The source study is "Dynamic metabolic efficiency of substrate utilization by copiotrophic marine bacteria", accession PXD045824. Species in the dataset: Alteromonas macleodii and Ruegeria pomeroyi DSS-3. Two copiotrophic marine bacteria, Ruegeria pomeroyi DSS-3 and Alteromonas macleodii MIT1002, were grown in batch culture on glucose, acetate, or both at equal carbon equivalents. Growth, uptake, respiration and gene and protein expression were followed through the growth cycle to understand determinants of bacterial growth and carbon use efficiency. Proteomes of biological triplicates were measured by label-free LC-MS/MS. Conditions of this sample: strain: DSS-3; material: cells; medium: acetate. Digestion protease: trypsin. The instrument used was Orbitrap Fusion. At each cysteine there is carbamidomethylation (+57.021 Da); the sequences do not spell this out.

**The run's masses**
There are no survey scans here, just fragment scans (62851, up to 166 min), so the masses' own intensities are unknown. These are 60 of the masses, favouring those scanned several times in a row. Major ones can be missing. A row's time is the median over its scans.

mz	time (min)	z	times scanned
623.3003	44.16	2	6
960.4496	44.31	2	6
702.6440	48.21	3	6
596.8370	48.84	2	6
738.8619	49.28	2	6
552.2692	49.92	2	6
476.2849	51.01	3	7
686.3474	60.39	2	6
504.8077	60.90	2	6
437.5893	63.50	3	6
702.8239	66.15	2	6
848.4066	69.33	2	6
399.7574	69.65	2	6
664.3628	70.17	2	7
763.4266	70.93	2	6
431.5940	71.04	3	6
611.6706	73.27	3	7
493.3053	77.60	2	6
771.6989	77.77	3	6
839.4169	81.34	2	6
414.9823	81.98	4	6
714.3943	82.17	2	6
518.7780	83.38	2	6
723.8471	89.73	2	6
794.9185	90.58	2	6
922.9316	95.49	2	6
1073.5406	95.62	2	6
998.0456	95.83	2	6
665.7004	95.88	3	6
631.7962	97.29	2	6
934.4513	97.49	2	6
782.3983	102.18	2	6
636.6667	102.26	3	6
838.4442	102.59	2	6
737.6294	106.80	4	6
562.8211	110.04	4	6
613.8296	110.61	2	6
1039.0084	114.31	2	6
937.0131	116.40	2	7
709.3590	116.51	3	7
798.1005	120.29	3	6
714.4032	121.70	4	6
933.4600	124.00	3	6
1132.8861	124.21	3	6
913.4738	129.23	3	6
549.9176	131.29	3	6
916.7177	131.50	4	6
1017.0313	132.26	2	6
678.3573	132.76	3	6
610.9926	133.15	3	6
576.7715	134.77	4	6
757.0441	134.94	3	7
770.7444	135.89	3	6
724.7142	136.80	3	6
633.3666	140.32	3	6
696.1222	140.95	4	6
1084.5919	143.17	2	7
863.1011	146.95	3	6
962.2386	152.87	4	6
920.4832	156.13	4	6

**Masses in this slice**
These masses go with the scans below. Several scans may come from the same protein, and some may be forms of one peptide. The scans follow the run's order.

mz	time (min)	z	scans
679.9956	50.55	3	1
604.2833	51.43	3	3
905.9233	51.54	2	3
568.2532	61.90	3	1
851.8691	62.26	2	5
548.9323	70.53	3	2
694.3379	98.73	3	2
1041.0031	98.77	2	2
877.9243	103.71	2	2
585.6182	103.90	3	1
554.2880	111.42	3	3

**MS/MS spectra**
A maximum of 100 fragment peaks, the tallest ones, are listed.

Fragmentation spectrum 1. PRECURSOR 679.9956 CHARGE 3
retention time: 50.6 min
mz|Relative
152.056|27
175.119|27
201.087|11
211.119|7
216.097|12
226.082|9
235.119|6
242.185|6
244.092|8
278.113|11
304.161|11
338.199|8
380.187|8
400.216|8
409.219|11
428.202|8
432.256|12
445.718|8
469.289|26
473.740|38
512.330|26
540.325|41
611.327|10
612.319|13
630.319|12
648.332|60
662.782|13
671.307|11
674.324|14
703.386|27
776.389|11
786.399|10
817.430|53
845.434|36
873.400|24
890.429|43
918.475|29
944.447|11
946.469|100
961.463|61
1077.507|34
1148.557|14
Proposed sequence: ARIQAYNEMANQSEREK
P(correct): 0.99
Competing matches: none in contention
Source protein: Energy-dependent translational throttle protein EttA (ettA, Q5LW96)
Peaks accounted for: 211.12 is b2-NH3, 216.10 is internal QS, 226.08 is internal NE-H2O, 244.09 is internal NE, 278.11 is internal YN, 380.19 is y6-NH3(2+), 400.22 is b7-H2O(2+), 409.22 is b7(2+), 432.26 is y3, 445.72 is y7(2+), 469.29 is b4, 473.74 is b8(2+), 512.33 is a5, 540.33 is b5, 630.32 is y5-H2O, 648.33 is y5, 674.32 is precursor-NH3(3+), 703.39 is b6, 776.39 is y6, 817.43 is b7, 873.40 is y7-NH3, 890.43 is y7, 918.48 is a8, 944.45 is y8-NH3, 946.47 is b8, 961.46 is y8, 1077.51 is b9, 1148.56 is b10

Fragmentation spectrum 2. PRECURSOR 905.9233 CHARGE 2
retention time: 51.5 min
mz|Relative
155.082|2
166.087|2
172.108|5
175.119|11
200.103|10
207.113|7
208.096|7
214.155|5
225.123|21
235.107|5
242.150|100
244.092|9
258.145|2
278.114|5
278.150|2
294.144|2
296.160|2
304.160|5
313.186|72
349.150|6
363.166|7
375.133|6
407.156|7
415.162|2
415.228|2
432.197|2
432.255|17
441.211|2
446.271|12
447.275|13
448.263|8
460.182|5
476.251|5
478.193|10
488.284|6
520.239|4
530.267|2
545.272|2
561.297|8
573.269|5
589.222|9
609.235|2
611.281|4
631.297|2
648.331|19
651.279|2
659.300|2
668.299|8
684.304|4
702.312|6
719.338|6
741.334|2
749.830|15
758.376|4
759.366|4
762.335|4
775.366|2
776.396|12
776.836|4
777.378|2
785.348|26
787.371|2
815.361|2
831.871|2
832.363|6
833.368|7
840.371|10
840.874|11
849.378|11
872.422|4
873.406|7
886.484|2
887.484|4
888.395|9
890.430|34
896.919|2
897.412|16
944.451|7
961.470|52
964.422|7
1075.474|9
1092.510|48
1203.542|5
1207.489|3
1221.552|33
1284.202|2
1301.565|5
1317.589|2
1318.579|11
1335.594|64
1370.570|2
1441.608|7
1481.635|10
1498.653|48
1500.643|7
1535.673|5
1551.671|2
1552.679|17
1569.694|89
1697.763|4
Relative to scan 1, this peptide measures about 227.13 Da lighter. Shared peaks include scan 1's y3, y5, y6, y7 and y8. Moved by the same mass: scan 1's b4 to 242.15 (b2 here), b5 to 313.19 (b3 here), b6 to 476.25 (b4 here), b8 to 719.34 (b6 here).
Proposed sequence: IQAYNEMANQSEREK
P(correct): 0.99
Competing matches: none in contention
Source protein: Energy-dependent translational throttle protein EttA (ettA, Q5LW96)
Peaks accounted for: 172.11 is internal QA-CO, 200.10 is internal QA, 207.11 is internal AY-CO, 214.16 is a2, 225.12 is b2-NH3, 235.11 is internal AY, 242.15 is b2, 244.09 is internal NE, 258.15 is y2-H2O, 278.11 is internal YN, 296.16 is b3-NH3, 313.19 is b3, 349.15 is internal AYN, 363.17 is internal QAY, 375.13 is internal NEM, 407.16 is internal YNE, 415.23 is y3-NH3, 432.26 is y3, 476.25 is b4, 478.19 is internal AYNE, 561.30 is y4, 573.27 is b5-NH3, 611.28 is y10(2+), 631.30 is y5-NH3, 648.33 is y5, 659.30 is y11-H2O(2+), 668.30 is y11(2+), 702.31 is b6-NH3, 719.34 is b6, 749.83 is y12(2+), 758.38 is y6-H2O, 759.37 is y6-NH3, 776.40 is y6, 776.84 is y13-NH3(2+), 785.35 is y13(2+), 832.36 is b7-H2O, 833.37 is b7-H2O M+1, 840.37 is y14-H2O(2+), 840.87 is y14-NH3(2+), 849.38 is y14(2+), 872.42 is y7-H2O, 873.41 is y7-NH3, 890.43 is y7, 896.92 is precursor-H2O(2+), 897.41 is precursor-NH3(2+), 944.45 is y8-NH3, 961.47 is y8, 1075.47 is y9-NH3, 1092.51 is y9, 1203.54 is y10-H2O, 1221.55 is y10, 1317.59 is y11-H2O, 1318.58 is y11-NH3, 1335.59 is y11, 1481.64 is y12-NH3, 1498.65 is y12, 1535.67 is b13, 1551.67 is y13-H2O, 1552.68 is y13-NH3, 1569.69 is y13, 1697.76 is y14

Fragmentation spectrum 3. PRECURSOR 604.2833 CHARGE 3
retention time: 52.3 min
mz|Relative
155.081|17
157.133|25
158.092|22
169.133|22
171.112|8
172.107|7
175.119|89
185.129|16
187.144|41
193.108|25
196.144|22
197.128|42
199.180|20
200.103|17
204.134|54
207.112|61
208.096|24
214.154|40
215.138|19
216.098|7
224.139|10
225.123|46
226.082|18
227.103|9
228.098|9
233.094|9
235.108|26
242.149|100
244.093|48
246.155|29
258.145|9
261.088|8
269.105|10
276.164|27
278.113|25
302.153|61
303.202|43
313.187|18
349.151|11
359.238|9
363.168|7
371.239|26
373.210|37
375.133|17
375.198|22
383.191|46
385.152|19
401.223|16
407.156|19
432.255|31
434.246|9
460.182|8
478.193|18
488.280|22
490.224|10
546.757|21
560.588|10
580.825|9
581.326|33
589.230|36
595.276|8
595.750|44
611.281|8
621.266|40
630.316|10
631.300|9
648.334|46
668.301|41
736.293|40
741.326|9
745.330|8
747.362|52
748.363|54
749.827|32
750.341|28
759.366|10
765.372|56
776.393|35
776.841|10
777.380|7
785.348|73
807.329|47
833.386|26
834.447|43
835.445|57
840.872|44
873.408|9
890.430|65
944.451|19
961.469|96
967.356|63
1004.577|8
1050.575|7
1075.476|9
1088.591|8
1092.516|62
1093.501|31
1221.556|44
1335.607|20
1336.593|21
Same neutral mass as scan 2, in a different charge state. Recurring here: that scan's y8, y9, y10, y10(2+), y11, y11(2+), y12(2+) and y13(2+).
Proposed sequence: IQAYNEMANQSEREK
P(correct): 0.99
Competing matches: none in contention
Source protein: Energy-dependent translational throttle protein EttA (ettA, Q5LW96)
Peaks accounted for: 214.15 is a2, 224.14 is b2-H2O, 225.12 is b2-NH3, 242.15 is b2, 258.15 is y2-H2O, 313.19 is b3, 349.15 is internal AYN, 363.17 is internal QAY, 375.13 is internal NEM, 407.16 is internal YNE, 432.26 is y3, 478.19 is internal AYNE, 546.76 is y9(2+), 611.28 is y10(2+), 630.32 is y5-H2O, 631.30 is y5-NH3, 648.33 is y5, 668.30 is y11(2+), 741.33 is y12-NH3(2+), 749.83 is y12(2+), 759.37 is y6-NH3, 776.39 is y6, 776.84 is y13-NH3(2+), 785.35 is y13(2+), 840.87 is y14-NH3(2+), 873.41 is y7-NH3, 890.43 is y7, 944.45 is y8-NH3, 961.47 is y8, 1075.48 is y9-NH3, 1092.52 is y9, 1221.56 is y10, 1335.61 is y11

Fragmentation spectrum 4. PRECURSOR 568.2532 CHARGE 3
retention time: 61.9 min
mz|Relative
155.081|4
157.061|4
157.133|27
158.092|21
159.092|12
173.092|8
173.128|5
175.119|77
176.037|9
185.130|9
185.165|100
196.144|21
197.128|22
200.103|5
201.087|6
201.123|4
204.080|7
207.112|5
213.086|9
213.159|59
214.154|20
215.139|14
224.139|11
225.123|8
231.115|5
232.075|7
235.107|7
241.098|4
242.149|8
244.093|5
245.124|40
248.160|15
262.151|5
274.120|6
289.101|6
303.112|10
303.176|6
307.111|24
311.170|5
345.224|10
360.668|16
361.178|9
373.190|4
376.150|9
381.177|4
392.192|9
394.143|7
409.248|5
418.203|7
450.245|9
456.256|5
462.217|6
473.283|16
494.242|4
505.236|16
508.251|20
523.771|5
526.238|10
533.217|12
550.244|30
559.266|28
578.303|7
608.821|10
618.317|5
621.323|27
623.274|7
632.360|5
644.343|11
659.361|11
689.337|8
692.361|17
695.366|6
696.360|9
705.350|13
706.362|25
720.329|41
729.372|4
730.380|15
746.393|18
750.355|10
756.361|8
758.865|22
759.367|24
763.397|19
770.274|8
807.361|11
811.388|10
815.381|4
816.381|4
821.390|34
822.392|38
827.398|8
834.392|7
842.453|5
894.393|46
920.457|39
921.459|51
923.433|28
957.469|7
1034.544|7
Proposed sequence: CPPDDANVESLSGGER
P(correct): 0.90
Competing matches: none in contention
Source protein: Energy-dependent translational throttle protein EttA (ettA, Q5LW96)
Peaks accounted for: 158.09 is y1-NH3, 175.12 is y1, 361.18 is y3, 418.20 is y4, 505.24 is y5, 618.32 is y6, 705.35 is y7, 770.27 is b7, 816.38 is y8-H2O, 834.39 is y8
Probably mixed in: ALGNRDEAQSWQAVR/3 at m/z 567.62, with 185.13 is b2, 242.15 is b3, 345.22 is y3, 473.28 is y4, 659.36 is y5, 746.39 is y6, 756.36 is b7, 827.40 is b8

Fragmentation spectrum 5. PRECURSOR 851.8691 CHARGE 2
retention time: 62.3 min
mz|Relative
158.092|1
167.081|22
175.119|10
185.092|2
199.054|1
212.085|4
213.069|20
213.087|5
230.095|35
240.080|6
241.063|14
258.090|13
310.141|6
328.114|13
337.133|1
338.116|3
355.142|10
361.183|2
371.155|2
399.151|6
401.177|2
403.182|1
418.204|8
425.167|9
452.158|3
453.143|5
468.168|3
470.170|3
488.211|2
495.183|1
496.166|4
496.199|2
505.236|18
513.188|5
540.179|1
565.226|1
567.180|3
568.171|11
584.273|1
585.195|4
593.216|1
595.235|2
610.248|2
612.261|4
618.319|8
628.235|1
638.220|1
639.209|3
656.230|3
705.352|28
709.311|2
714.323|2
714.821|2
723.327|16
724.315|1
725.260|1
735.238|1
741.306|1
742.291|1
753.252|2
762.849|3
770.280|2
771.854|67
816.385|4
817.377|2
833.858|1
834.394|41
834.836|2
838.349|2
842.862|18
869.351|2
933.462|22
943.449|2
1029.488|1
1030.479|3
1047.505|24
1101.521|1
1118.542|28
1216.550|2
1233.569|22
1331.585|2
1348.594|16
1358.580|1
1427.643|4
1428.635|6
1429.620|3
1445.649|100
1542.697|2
Same neutral mass as scan 4, at another charge and at about the same time. Shared peaks include scan 4's b7, y1, y3, y4, y5, y6, y7 and y8.
Proposed sequence: CPPDDANVESLSGGER
P(correct): 0.99
Competing matches: none in contention
Source protein: Energy-dependent translational throttle protein EttA (ettA, Q5LW96)
Peaks accounted for: 158.09 is y1-NH3, 175.12 is y1, 185.09 is internal PD-CO, 213.09 is internal PD, 230.10 is a2, 240.08 is b2-H2O, 258.09 is b2, 310.14 is internal PPD, 328.11 is internal PDD, 337.13 is b3-H2O, 355.14 is b3, 361.18 is y3, 399.15 is internal PDDA, 401.18 is y4-NH3, 418.20 is y4, 425.17 is internal PPDD, 452.16 is b4-H2O, 470.17 is b4, 488.21 is y5-NH3, 505.24 is y5, 567.18 is b5-H2O, 585.20 is b5, 610.25 is internal PPDDAN, 612.26 is internal PDDANV, 618.32 is y6, 628.24 is a6, 638.22 is b6-H2O, 656.23 is b6, 705.35 is y7, 714.32 is y14-H2O(2+), 714.82 is y14-NH3(2+), 723.33 is y14(2+), 753.25 is b7-NH3, 762.85 is y15-H2O(2+), 770.28 is b7, 771.85 is y15(2+), 816.39 is y8-H2O, 834.39 is y8, 842.86 is precursor-H2O(2+), 869.35 is b8, 933.46 is y9, 1029.49 is y10-H2O, 1030.48 is y10-NH3, 1047.51 is y10, 1101.52 is y11-NH3, 1118.54 is y11, 1216.55 is y12-NH3, 1233.57 is y12, 1348.59 is y13, 1427.64 is y14-H2O, 1428.64 is y14-H2O M+1, 1445.65 is y14, 1542.70 is y15

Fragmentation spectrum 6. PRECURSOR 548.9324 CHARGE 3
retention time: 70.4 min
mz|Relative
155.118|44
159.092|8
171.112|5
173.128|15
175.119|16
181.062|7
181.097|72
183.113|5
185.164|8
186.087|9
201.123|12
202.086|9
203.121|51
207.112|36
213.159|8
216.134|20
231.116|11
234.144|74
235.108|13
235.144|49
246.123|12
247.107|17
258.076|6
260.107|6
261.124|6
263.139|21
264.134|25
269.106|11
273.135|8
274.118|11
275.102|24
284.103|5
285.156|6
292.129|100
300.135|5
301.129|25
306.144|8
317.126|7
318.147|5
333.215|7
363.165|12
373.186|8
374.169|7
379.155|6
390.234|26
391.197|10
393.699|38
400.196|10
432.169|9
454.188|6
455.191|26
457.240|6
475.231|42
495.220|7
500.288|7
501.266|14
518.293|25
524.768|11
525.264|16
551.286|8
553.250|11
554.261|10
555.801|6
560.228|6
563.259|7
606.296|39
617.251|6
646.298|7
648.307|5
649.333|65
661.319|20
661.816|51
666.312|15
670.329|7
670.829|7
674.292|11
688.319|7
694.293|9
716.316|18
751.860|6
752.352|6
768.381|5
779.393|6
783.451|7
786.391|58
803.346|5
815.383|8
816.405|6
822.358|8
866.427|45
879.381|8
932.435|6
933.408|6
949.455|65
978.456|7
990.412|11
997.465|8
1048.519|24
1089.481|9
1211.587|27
Proposed sequence: AAYQYVYHMQGVSK
P(correct): 0.99
Competing matches: none in contention
Source protein: Energy-dependent translational throttle protein EttA (ettA, Q5LW96)
Peaks accounted for: 216.13 is y2-H2O, 234.14 is y2, 285.16 is internal QGV, 306.14 is b3, 317.13 is internal MQG, 333.22 is y3, 363.17 is internal AYQ, 390.23 is y4, 391.20 is internal QYV, 393.70 is y7(2+), 400.20 is internal VYH, 432.17 is internal YHM, 454.19 is internal HMQG, 455.19 is internal YQY, 475.23 is y8(2+), 500.29 is y5-H2O, 501.27 is y5-NH3, 518.29 is y5, 524.77 is y9(2+), 554.26 is internal YQYV, 560.23 is internal YHMQ, 563.26 is internal YVYH, 606.30 is y10(2+), 649.33 is y6, 661.32 is y11-H2O(2+), 661.82 is y11-NH3(2+), 670.33 is y11(2+), 670.83 is y11(2+) M+1, 751.86 is y12(2+), 768.38 is y7-H2O, 786.39 is y7, 932.44 is y8-NH3, 949.46 is y8, 1048.52 is y9, 1211.59 is y10
Probably mixed in: VMSIDSSMVK/2 at m/z 548.77, with 231.12 is b2, 318.15 is b3, 551.29 is y5, 666.31 is y6, 779.39 is y7, 866.43 is y8, 997.47 is y9

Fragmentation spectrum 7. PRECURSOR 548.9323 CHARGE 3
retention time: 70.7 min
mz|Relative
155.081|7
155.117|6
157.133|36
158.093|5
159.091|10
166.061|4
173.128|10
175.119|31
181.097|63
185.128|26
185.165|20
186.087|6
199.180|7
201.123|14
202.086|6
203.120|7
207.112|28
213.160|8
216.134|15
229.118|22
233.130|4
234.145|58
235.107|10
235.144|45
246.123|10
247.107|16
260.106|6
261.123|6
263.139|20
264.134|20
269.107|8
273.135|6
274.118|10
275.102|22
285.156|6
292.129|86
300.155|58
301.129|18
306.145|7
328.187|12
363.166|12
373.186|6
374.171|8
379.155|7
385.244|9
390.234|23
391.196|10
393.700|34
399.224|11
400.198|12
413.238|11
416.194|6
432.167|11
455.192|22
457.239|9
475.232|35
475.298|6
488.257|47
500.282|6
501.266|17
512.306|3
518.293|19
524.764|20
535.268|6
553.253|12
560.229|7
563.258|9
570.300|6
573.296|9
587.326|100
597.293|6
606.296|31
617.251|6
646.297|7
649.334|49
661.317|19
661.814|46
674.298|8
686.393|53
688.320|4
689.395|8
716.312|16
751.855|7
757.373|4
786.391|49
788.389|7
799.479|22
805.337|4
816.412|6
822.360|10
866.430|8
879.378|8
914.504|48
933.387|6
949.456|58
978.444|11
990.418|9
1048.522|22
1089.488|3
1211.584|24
The same precursor as scan 6 and at about the same time. Recurring here: that scan's y7(2+), y8, y8(2+), y9, y9(2+), y10, y10(2+) and y12(2+).
Proposed sequence: AAYQYVYHMQGVSK
P(correct): 0.99
Competing matches: none in contention
Source protein: Energy-dependent translational throttle protein EttA (ettA, Q5LW96)
Peaks accounted for: 216.13 is y2-H2O, 234.15 is y2, 285.16 is internal QGV, 306.15 is b3, 363.17 is internal AYQ, 390.23 is y4, 391.20 is internal QYV, 393.70 is y7(2+), 400.20 is internal VYH, 416.19 is b4-H2O, 432.17 is internal YHM, 455.19 is internal YQY, 475.23 is y8(2+), 500.28 is y5-H2O, 501.27 is y5-NH3, 518.29 is y5, 524.76 is y9(2+), 560.23 is internal YHMQ, 563.26 is internal YVYH, 597.29 is y10-H2O(2+), 606.30 is y10(2+), 649.33 is y6, 661.32 is y11-H2O(2+), 661.81 is y11-NH3(2+), 751.86 is y12(2+), 786.39 is y7, 949.46 is y8, 978.44 is b8-H2O, 1048.52 is y9, 1211.58 is y10
Probably mixed in: ALDLVVGQQR/2 at m/z 549.82, with 175.12 is y1, 185.13 is b2, 300.16 is b3, 413.24 is b4, 488.26 is y4, 512.31 is b5, 587.33 is y5, 686.39 is y6, 799.48 is y7, 914.50 is y8

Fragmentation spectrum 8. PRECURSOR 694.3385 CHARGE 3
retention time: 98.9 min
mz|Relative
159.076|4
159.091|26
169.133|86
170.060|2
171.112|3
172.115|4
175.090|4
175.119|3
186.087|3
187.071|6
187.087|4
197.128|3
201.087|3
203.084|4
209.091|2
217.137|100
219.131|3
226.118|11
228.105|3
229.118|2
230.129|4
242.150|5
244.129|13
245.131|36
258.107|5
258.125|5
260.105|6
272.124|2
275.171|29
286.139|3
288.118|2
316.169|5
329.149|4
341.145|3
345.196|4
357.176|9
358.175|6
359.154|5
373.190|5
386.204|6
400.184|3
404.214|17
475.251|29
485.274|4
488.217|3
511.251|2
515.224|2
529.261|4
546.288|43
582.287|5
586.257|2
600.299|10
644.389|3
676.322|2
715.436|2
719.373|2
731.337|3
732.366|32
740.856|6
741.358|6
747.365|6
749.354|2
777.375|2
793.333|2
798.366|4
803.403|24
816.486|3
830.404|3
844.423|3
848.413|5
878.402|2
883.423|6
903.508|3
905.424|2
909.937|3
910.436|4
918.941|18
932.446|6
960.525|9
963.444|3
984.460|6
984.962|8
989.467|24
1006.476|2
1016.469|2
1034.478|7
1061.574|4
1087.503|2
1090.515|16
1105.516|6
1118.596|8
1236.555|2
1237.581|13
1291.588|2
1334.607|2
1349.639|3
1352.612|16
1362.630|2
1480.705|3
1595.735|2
Proposed sequence: IMAGLDKDFTGEAWAAEGAK
P(correct): 0.99
Competing matches: none in contention
Source protein: Energy-dependent translational throttle protein EttA (ettA, Q5LW96)
Peaks accounted for: 159.08 is internal TG, 159.09 is imm. W, 171.11 is internal GL, 175.09 is internal MA-CO, 187.07 is internal GE, 201.09 is internal EA, 203.08 is internal MA, 217.14 is a2, 229.12 is internal LD, 230.13 is internal AW-CO, 242.15 is internal AGL, 244.13 is internal DK, 245.13 is b2, 258.11 is internal GEA, 258.13 is internal AW, 260.11 is internal MAG, 272.12 is internal AAE, 275.17 is y3, 286.14 is internal GLD, 288.12 is internal TGE, 316.17 is b3, 345.20 is a4, 357.18 is internal AGLD, 358.18 is y7-NH3(2+), 359.15 is internal DKD, 373.19 is b4, 386.20 is y4-H2O, 404.21 is y4, 475.25 is y5, 529.26 is y6-NH3, 546.29 is y6, 732.37 is y7, 740.86 is y14(2+), 741.36 is y14(2+) M+1, 798.37 is y15(2+), 803.40 is y8, 844.42 is b8, 883.42 is y17(2+), 909.94 is y18-H2O(2+), 910.44 is y18-NH3(2+), 918.94 is y18(2+), 932.45 is y9, 984.46 is y19(2+), 984.96 is y19(2+) M+1, 989.47 is y10, 1090.52 is y11, 1237.58 is y12, 1334.61 is y13-H2O, 1349.64 is b13, 1352.61 is y13, 1480.71 is y14, 1595.74 is y15

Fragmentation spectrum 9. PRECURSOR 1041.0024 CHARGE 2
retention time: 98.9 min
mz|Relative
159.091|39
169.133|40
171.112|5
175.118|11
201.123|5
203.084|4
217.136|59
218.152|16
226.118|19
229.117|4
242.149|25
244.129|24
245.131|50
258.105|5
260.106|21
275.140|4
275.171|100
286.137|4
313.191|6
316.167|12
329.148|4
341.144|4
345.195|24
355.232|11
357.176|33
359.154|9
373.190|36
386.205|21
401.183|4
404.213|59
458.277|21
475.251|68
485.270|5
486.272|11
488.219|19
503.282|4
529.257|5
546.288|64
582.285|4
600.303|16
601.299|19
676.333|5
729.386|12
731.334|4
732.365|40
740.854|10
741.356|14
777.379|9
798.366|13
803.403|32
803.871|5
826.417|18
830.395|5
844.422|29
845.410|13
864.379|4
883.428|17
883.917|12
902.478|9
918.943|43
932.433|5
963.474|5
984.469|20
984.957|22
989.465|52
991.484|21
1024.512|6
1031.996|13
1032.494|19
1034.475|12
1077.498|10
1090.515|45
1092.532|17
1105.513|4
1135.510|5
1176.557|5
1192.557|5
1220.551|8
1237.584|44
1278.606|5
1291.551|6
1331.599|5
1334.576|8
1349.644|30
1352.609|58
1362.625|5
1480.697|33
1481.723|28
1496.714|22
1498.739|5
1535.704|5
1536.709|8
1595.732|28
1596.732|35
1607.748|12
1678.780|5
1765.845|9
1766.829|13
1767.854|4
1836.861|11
Same neutral mass as scan 8, at another charge and at about the same time. The peaks in common include that scan's y13, y14, y14(2+), y15, y15(2+), y17(2+), y18(2+) and y19(2+).
Proposed sequence: IMAGLDKDFTGEAWAAEGAK
P(correct): 0.99
Competing matches: none in contention
Source protein: Energy-dependent translational throttle protein EttA (ettA, Q5LW96)
Peaks accounted for: 159.09 is imm. W, 171.11 is internal GL, 201.12 is y2-NH3, 203.08 is internal MA, 217.14 is a2, 218.15 is y2, 229.12 is internal LD, 242.15 is internal AGL, 244.13 is internal DK, 245.13 is b2, 260.11 is internal MAG, 275.17 is y3, 286.14 is internal GLD, 316.17 is b3, 329.15 is internal AAEG, 345.20 is a4, 357.18 is internal AGLD, 359.15 is internal DKD, 373.19 is b4, 386.21 is y4-H2O, 404.21 is y4, 458.28 is a5, 475.25 is y5, 486.27 is b5, 529.26 is y6-NH3, 546.29 is y6, 601.30 is b6, 729.39 is b7, 732.37 is y7, 740.85 is y14(2+), 741.36 is y14(2+) M+1, 798.37 is y15(2+), 803.40 is y8, 803.87 is b15(2+), 826.42 is b8-H2O, 830.40 is b16-H2O(2+), 844.42 is b8, 883.43 is y17(2+), 918.94 is y18(2+), 932.43 is y9, 984.47 is y19(2+), 989.47 is y10, 991.48 is b9, 1032.00 is precursor-H2O(2+), 1032.49 is precursor-NH3(2+), 1090.52 is y11, 1092.53 is b10, 1220.55 is y12-NH3, 1237.58 is y12, 1278.61 is b12, 1334.58 is y13-H2O, 1349.64 is b13, 1352.61 is y13, 1480.70 is y14, 1535.70 is b14, 1536.71 is b14 M+1, 1595.73 is y15, 1596.73 is y15 M+1, 1765.85 is y17, 1836.86 is y18

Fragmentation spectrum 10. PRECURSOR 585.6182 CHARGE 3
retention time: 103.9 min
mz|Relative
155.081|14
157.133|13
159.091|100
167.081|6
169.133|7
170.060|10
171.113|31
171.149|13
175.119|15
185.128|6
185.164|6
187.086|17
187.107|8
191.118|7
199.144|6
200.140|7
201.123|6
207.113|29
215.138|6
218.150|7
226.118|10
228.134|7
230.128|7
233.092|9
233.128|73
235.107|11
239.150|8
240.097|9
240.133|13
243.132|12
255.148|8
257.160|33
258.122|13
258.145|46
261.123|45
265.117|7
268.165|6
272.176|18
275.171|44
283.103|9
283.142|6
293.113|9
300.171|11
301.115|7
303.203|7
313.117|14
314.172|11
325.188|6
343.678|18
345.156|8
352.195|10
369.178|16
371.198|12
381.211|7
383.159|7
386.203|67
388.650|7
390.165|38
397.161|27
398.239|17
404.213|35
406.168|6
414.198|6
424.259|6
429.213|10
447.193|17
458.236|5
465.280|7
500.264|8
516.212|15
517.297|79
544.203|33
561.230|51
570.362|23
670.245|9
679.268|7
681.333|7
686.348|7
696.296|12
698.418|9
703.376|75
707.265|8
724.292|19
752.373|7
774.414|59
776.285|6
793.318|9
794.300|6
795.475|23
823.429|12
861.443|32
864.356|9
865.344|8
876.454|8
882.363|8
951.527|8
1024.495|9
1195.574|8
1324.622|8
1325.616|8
Proposed sequence: GIPYEGNYSAWLEQK
P(correct): 0.99
Competing matches: none in contention
Source protein: Energy-dependent translational throttle protein EttA (ettA, Q5LW96)
Peaks accounted for: 159.09 is imm. W, 171.11 is b2, 257.16 is y2-H2O, 258.15 is y2-NH3, 268.17 is b3, 275.17 is y2, 283.10 is internal EGN-H2O, 301.12 is internal EGN, 343.68 is y5-NH3(2+), 345.16 is internal SAW, 352.20 is y5(2+), 386.20 is y3-H2O, 390.17 is internal PYE, 404.21 is y3, 429.21 is internal WLE, 458.24 is internal SAWL, 517.30 is y4, 561.23 is internal PYEGN, 686.35 is y5-NH3, 703.38 is y5, 724.29 is internal PYEGNY, 774.41 is y6, 861.44 is y7, 1195.57 is y10, 1324.62 is y11, 1325.62 is y11 M+1

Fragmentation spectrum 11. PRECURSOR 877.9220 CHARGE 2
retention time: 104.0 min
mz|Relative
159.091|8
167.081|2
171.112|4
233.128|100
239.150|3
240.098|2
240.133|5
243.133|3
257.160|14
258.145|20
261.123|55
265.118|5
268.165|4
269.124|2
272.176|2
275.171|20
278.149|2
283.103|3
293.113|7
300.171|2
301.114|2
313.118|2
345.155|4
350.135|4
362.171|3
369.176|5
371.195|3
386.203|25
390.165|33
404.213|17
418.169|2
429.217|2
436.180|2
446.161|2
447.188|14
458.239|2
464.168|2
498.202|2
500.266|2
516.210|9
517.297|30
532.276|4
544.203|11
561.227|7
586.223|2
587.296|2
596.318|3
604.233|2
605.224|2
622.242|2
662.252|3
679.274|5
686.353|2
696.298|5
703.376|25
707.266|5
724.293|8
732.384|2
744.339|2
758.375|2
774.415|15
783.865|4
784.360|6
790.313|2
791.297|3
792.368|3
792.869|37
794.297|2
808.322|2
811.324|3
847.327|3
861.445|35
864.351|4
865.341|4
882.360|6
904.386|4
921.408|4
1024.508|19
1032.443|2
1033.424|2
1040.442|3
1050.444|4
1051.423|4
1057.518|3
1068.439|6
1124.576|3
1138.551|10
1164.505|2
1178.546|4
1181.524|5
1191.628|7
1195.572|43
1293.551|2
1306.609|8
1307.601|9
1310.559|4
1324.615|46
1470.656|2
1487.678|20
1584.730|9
The same neutral mass as scan 10, in a different charge state and at about the same time. The peaks in common include that scan's y2, y3, y4, y5, y6, y7, y10 and y11.
Proposed sequence: GIPYEGNYSAWLEQK
P(correct): 0.99
Competing matches: none in contention
Source protein: Energy-dependent translational throttle protein EttA (ettA, Q5LW96)
Peaks accounted for: 159.09 is imm. W, 171.11 is b2, 233.13 is internal PY-CO, 243.13 is internal LE, 257.16 is y2-H2O, 258.15 is y2-NH3, 261.12 is internal PY, 265.12 is internal YE-CO, 268.17 is b3, 272.18 is internal WL-CO, 275.17 is y2, 283.10 is internal EGN-H2O, 293.11 is internal YE, 300.17 is internal WL, 301.11 is internal EGN, 345.16 is internal SAW, 350.14 is internal YEG, 371.20 is internal LEQ, 386.20 is y3-H2O, 390.17 is internal PYE, 404.21 is y3, 436.18 is internal NYSA, 447.19 is internal PYEG, 458.24 is internal SAWL, 500.27 is y4-NH3, 517.30 is y4, 561.23 is internal PYEGN, 686.35 is y5-NH3, 703.38 is y5, 724.29 is internal PYEGNY, 744.34 is y12(2+), 774.42 is y6, 783.87 is y13-H2O(2+), 784.36 is y13-NH3(2+), 792.87 is y13(2+), 861.45 is y7, 1024.51 is y8, 1138.55 is y9, 1178.55 is y10-NH3, 1195.57 is y10, 1306.61 is y11-H2O, 1307.60 is y11-H2O M+1, 1324.62 is y11, 1470.66 is y12-NH3, 1487.68 is y12, 1584.73 is y13

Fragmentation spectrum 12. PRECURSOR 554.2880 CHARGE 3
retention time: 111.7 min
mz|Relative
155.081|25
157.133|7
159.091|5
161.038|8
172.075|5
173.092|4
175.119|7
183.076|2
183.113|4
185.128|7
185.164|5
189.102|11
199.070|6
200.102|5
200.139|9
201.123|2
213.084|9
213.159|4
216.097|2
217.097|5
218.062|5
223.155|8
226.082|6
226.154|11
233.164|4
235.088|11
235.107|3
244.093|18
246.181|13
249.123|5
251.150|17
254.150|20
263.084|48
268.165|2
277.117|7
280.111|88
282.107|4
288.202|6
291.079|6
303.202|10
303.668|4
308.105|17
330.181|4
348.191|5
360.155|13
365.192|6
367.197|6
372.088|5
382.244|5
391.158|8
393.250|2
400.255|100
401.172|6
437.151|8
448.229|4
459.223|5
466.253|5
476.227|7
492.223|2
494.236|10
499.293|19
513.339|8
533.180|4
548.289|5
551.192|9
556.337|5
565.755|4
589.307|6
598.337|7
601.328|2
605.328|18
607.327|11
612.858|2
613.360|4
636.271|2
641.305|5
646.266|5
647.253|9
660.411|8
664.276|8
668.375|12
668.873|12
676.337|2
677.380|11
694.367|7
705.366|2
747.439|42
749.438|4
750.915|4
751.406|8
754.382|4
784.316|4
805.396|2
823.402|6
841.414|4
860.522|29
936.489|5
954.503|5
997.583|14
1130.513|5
Proposed sequence: CFENIHLSFLPGVK
P(correct): 0.99
Competing matches: none in contention
Source protein: Energy-dependent translational throttle protein EttA (ettA, Q5LW96)
Peaks accounted for: 155.08 is internal PG, 183.11 is internal LS-H2O, 201.12 is internal LS, 216.10 is internal EN-CO, 217.10 is internal SF-H2O, 223.16 is internal IH-CO, 226.08 is internal EN-H2O, 235.11 is internal SF, 244.09 is internal EN, 246.18 is y2, 249.12 is internal FE-CO, 251.15 is internal IH, 254.15 is internal PGV, 268.17 is internal LPG, 277.12 is internal FE, 280.11 is a2, 303.20 is y3, 308.11 is b2, 330.18 is internal LSF-H2O, 348.19 is internal LSF, 365.19 is internal NIH, 382.24 is y4-H2O, 391.16 is internal FEN, 400.26 is y4, 401.17 is b6(2+), 437.15 is b3, 492.22 is b8-H2O(2+), 494.24 is internal ENIH, 499.29 is y9(2+), 513.34 is y5, 533.18 is b4-H2O, 548.29 is precursor-H2O(3+), 551.19 is b4, 565.76 is b9-H2O(2+), 612.86 is y11(2+), 646.27 is b5-H2O, 647.25 is b5-NH3, 660.41 is y6, 664.28 is b5, 668.38 is y12-H2O(2+), 668.87 is y12-NH3(2+), 677.38 is y12(2+), 747.44 is y7, 750.92 is y13(2+), 784.32 is b6-NH3, 860.52 is y8, 997.58 is y9, 1130.51 is b9-H2O

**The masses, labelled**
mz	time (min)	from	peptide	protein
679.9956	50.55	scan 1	ARIQAYNEMANQSEREK	ettA
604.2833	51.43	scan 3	IQAYNEMANQSEREK	ettA
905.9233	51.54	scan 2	IQAYNEMANQSEREK	ettA
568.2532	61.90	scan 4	CPPDDANVESLSGGER	ettA
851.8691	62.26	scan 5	CPPDDANVESLSGGER	ettA
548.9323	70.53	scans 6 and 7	AAYQYVYHMQGVSK	ettA
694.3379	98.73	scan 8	IMAGLDKDFTGEAWAAEGAK	ettA
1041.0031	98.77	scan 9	IMAGLDKDFTGEAWAAEGAK	ettA
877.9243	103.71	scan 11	GIPYEGNYSAWLEQK	ettA
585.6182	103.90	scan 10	GIPYEGNYSAWLEQK	ettA
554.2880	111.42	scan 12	CFENIHLSFLPGVK	ettA

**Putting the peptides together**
- Scans 1, 2, 3, 4, 5, 6, 7, 8, 9, 10, 11 and 12: 7 peptides of Energy-dependent translational throttle protein EttA (ettA, Q5LW96). These scans cover residues 2-15, 23-36, 53-72, 149-164, 233-247 and 285-301 of its 551 residues.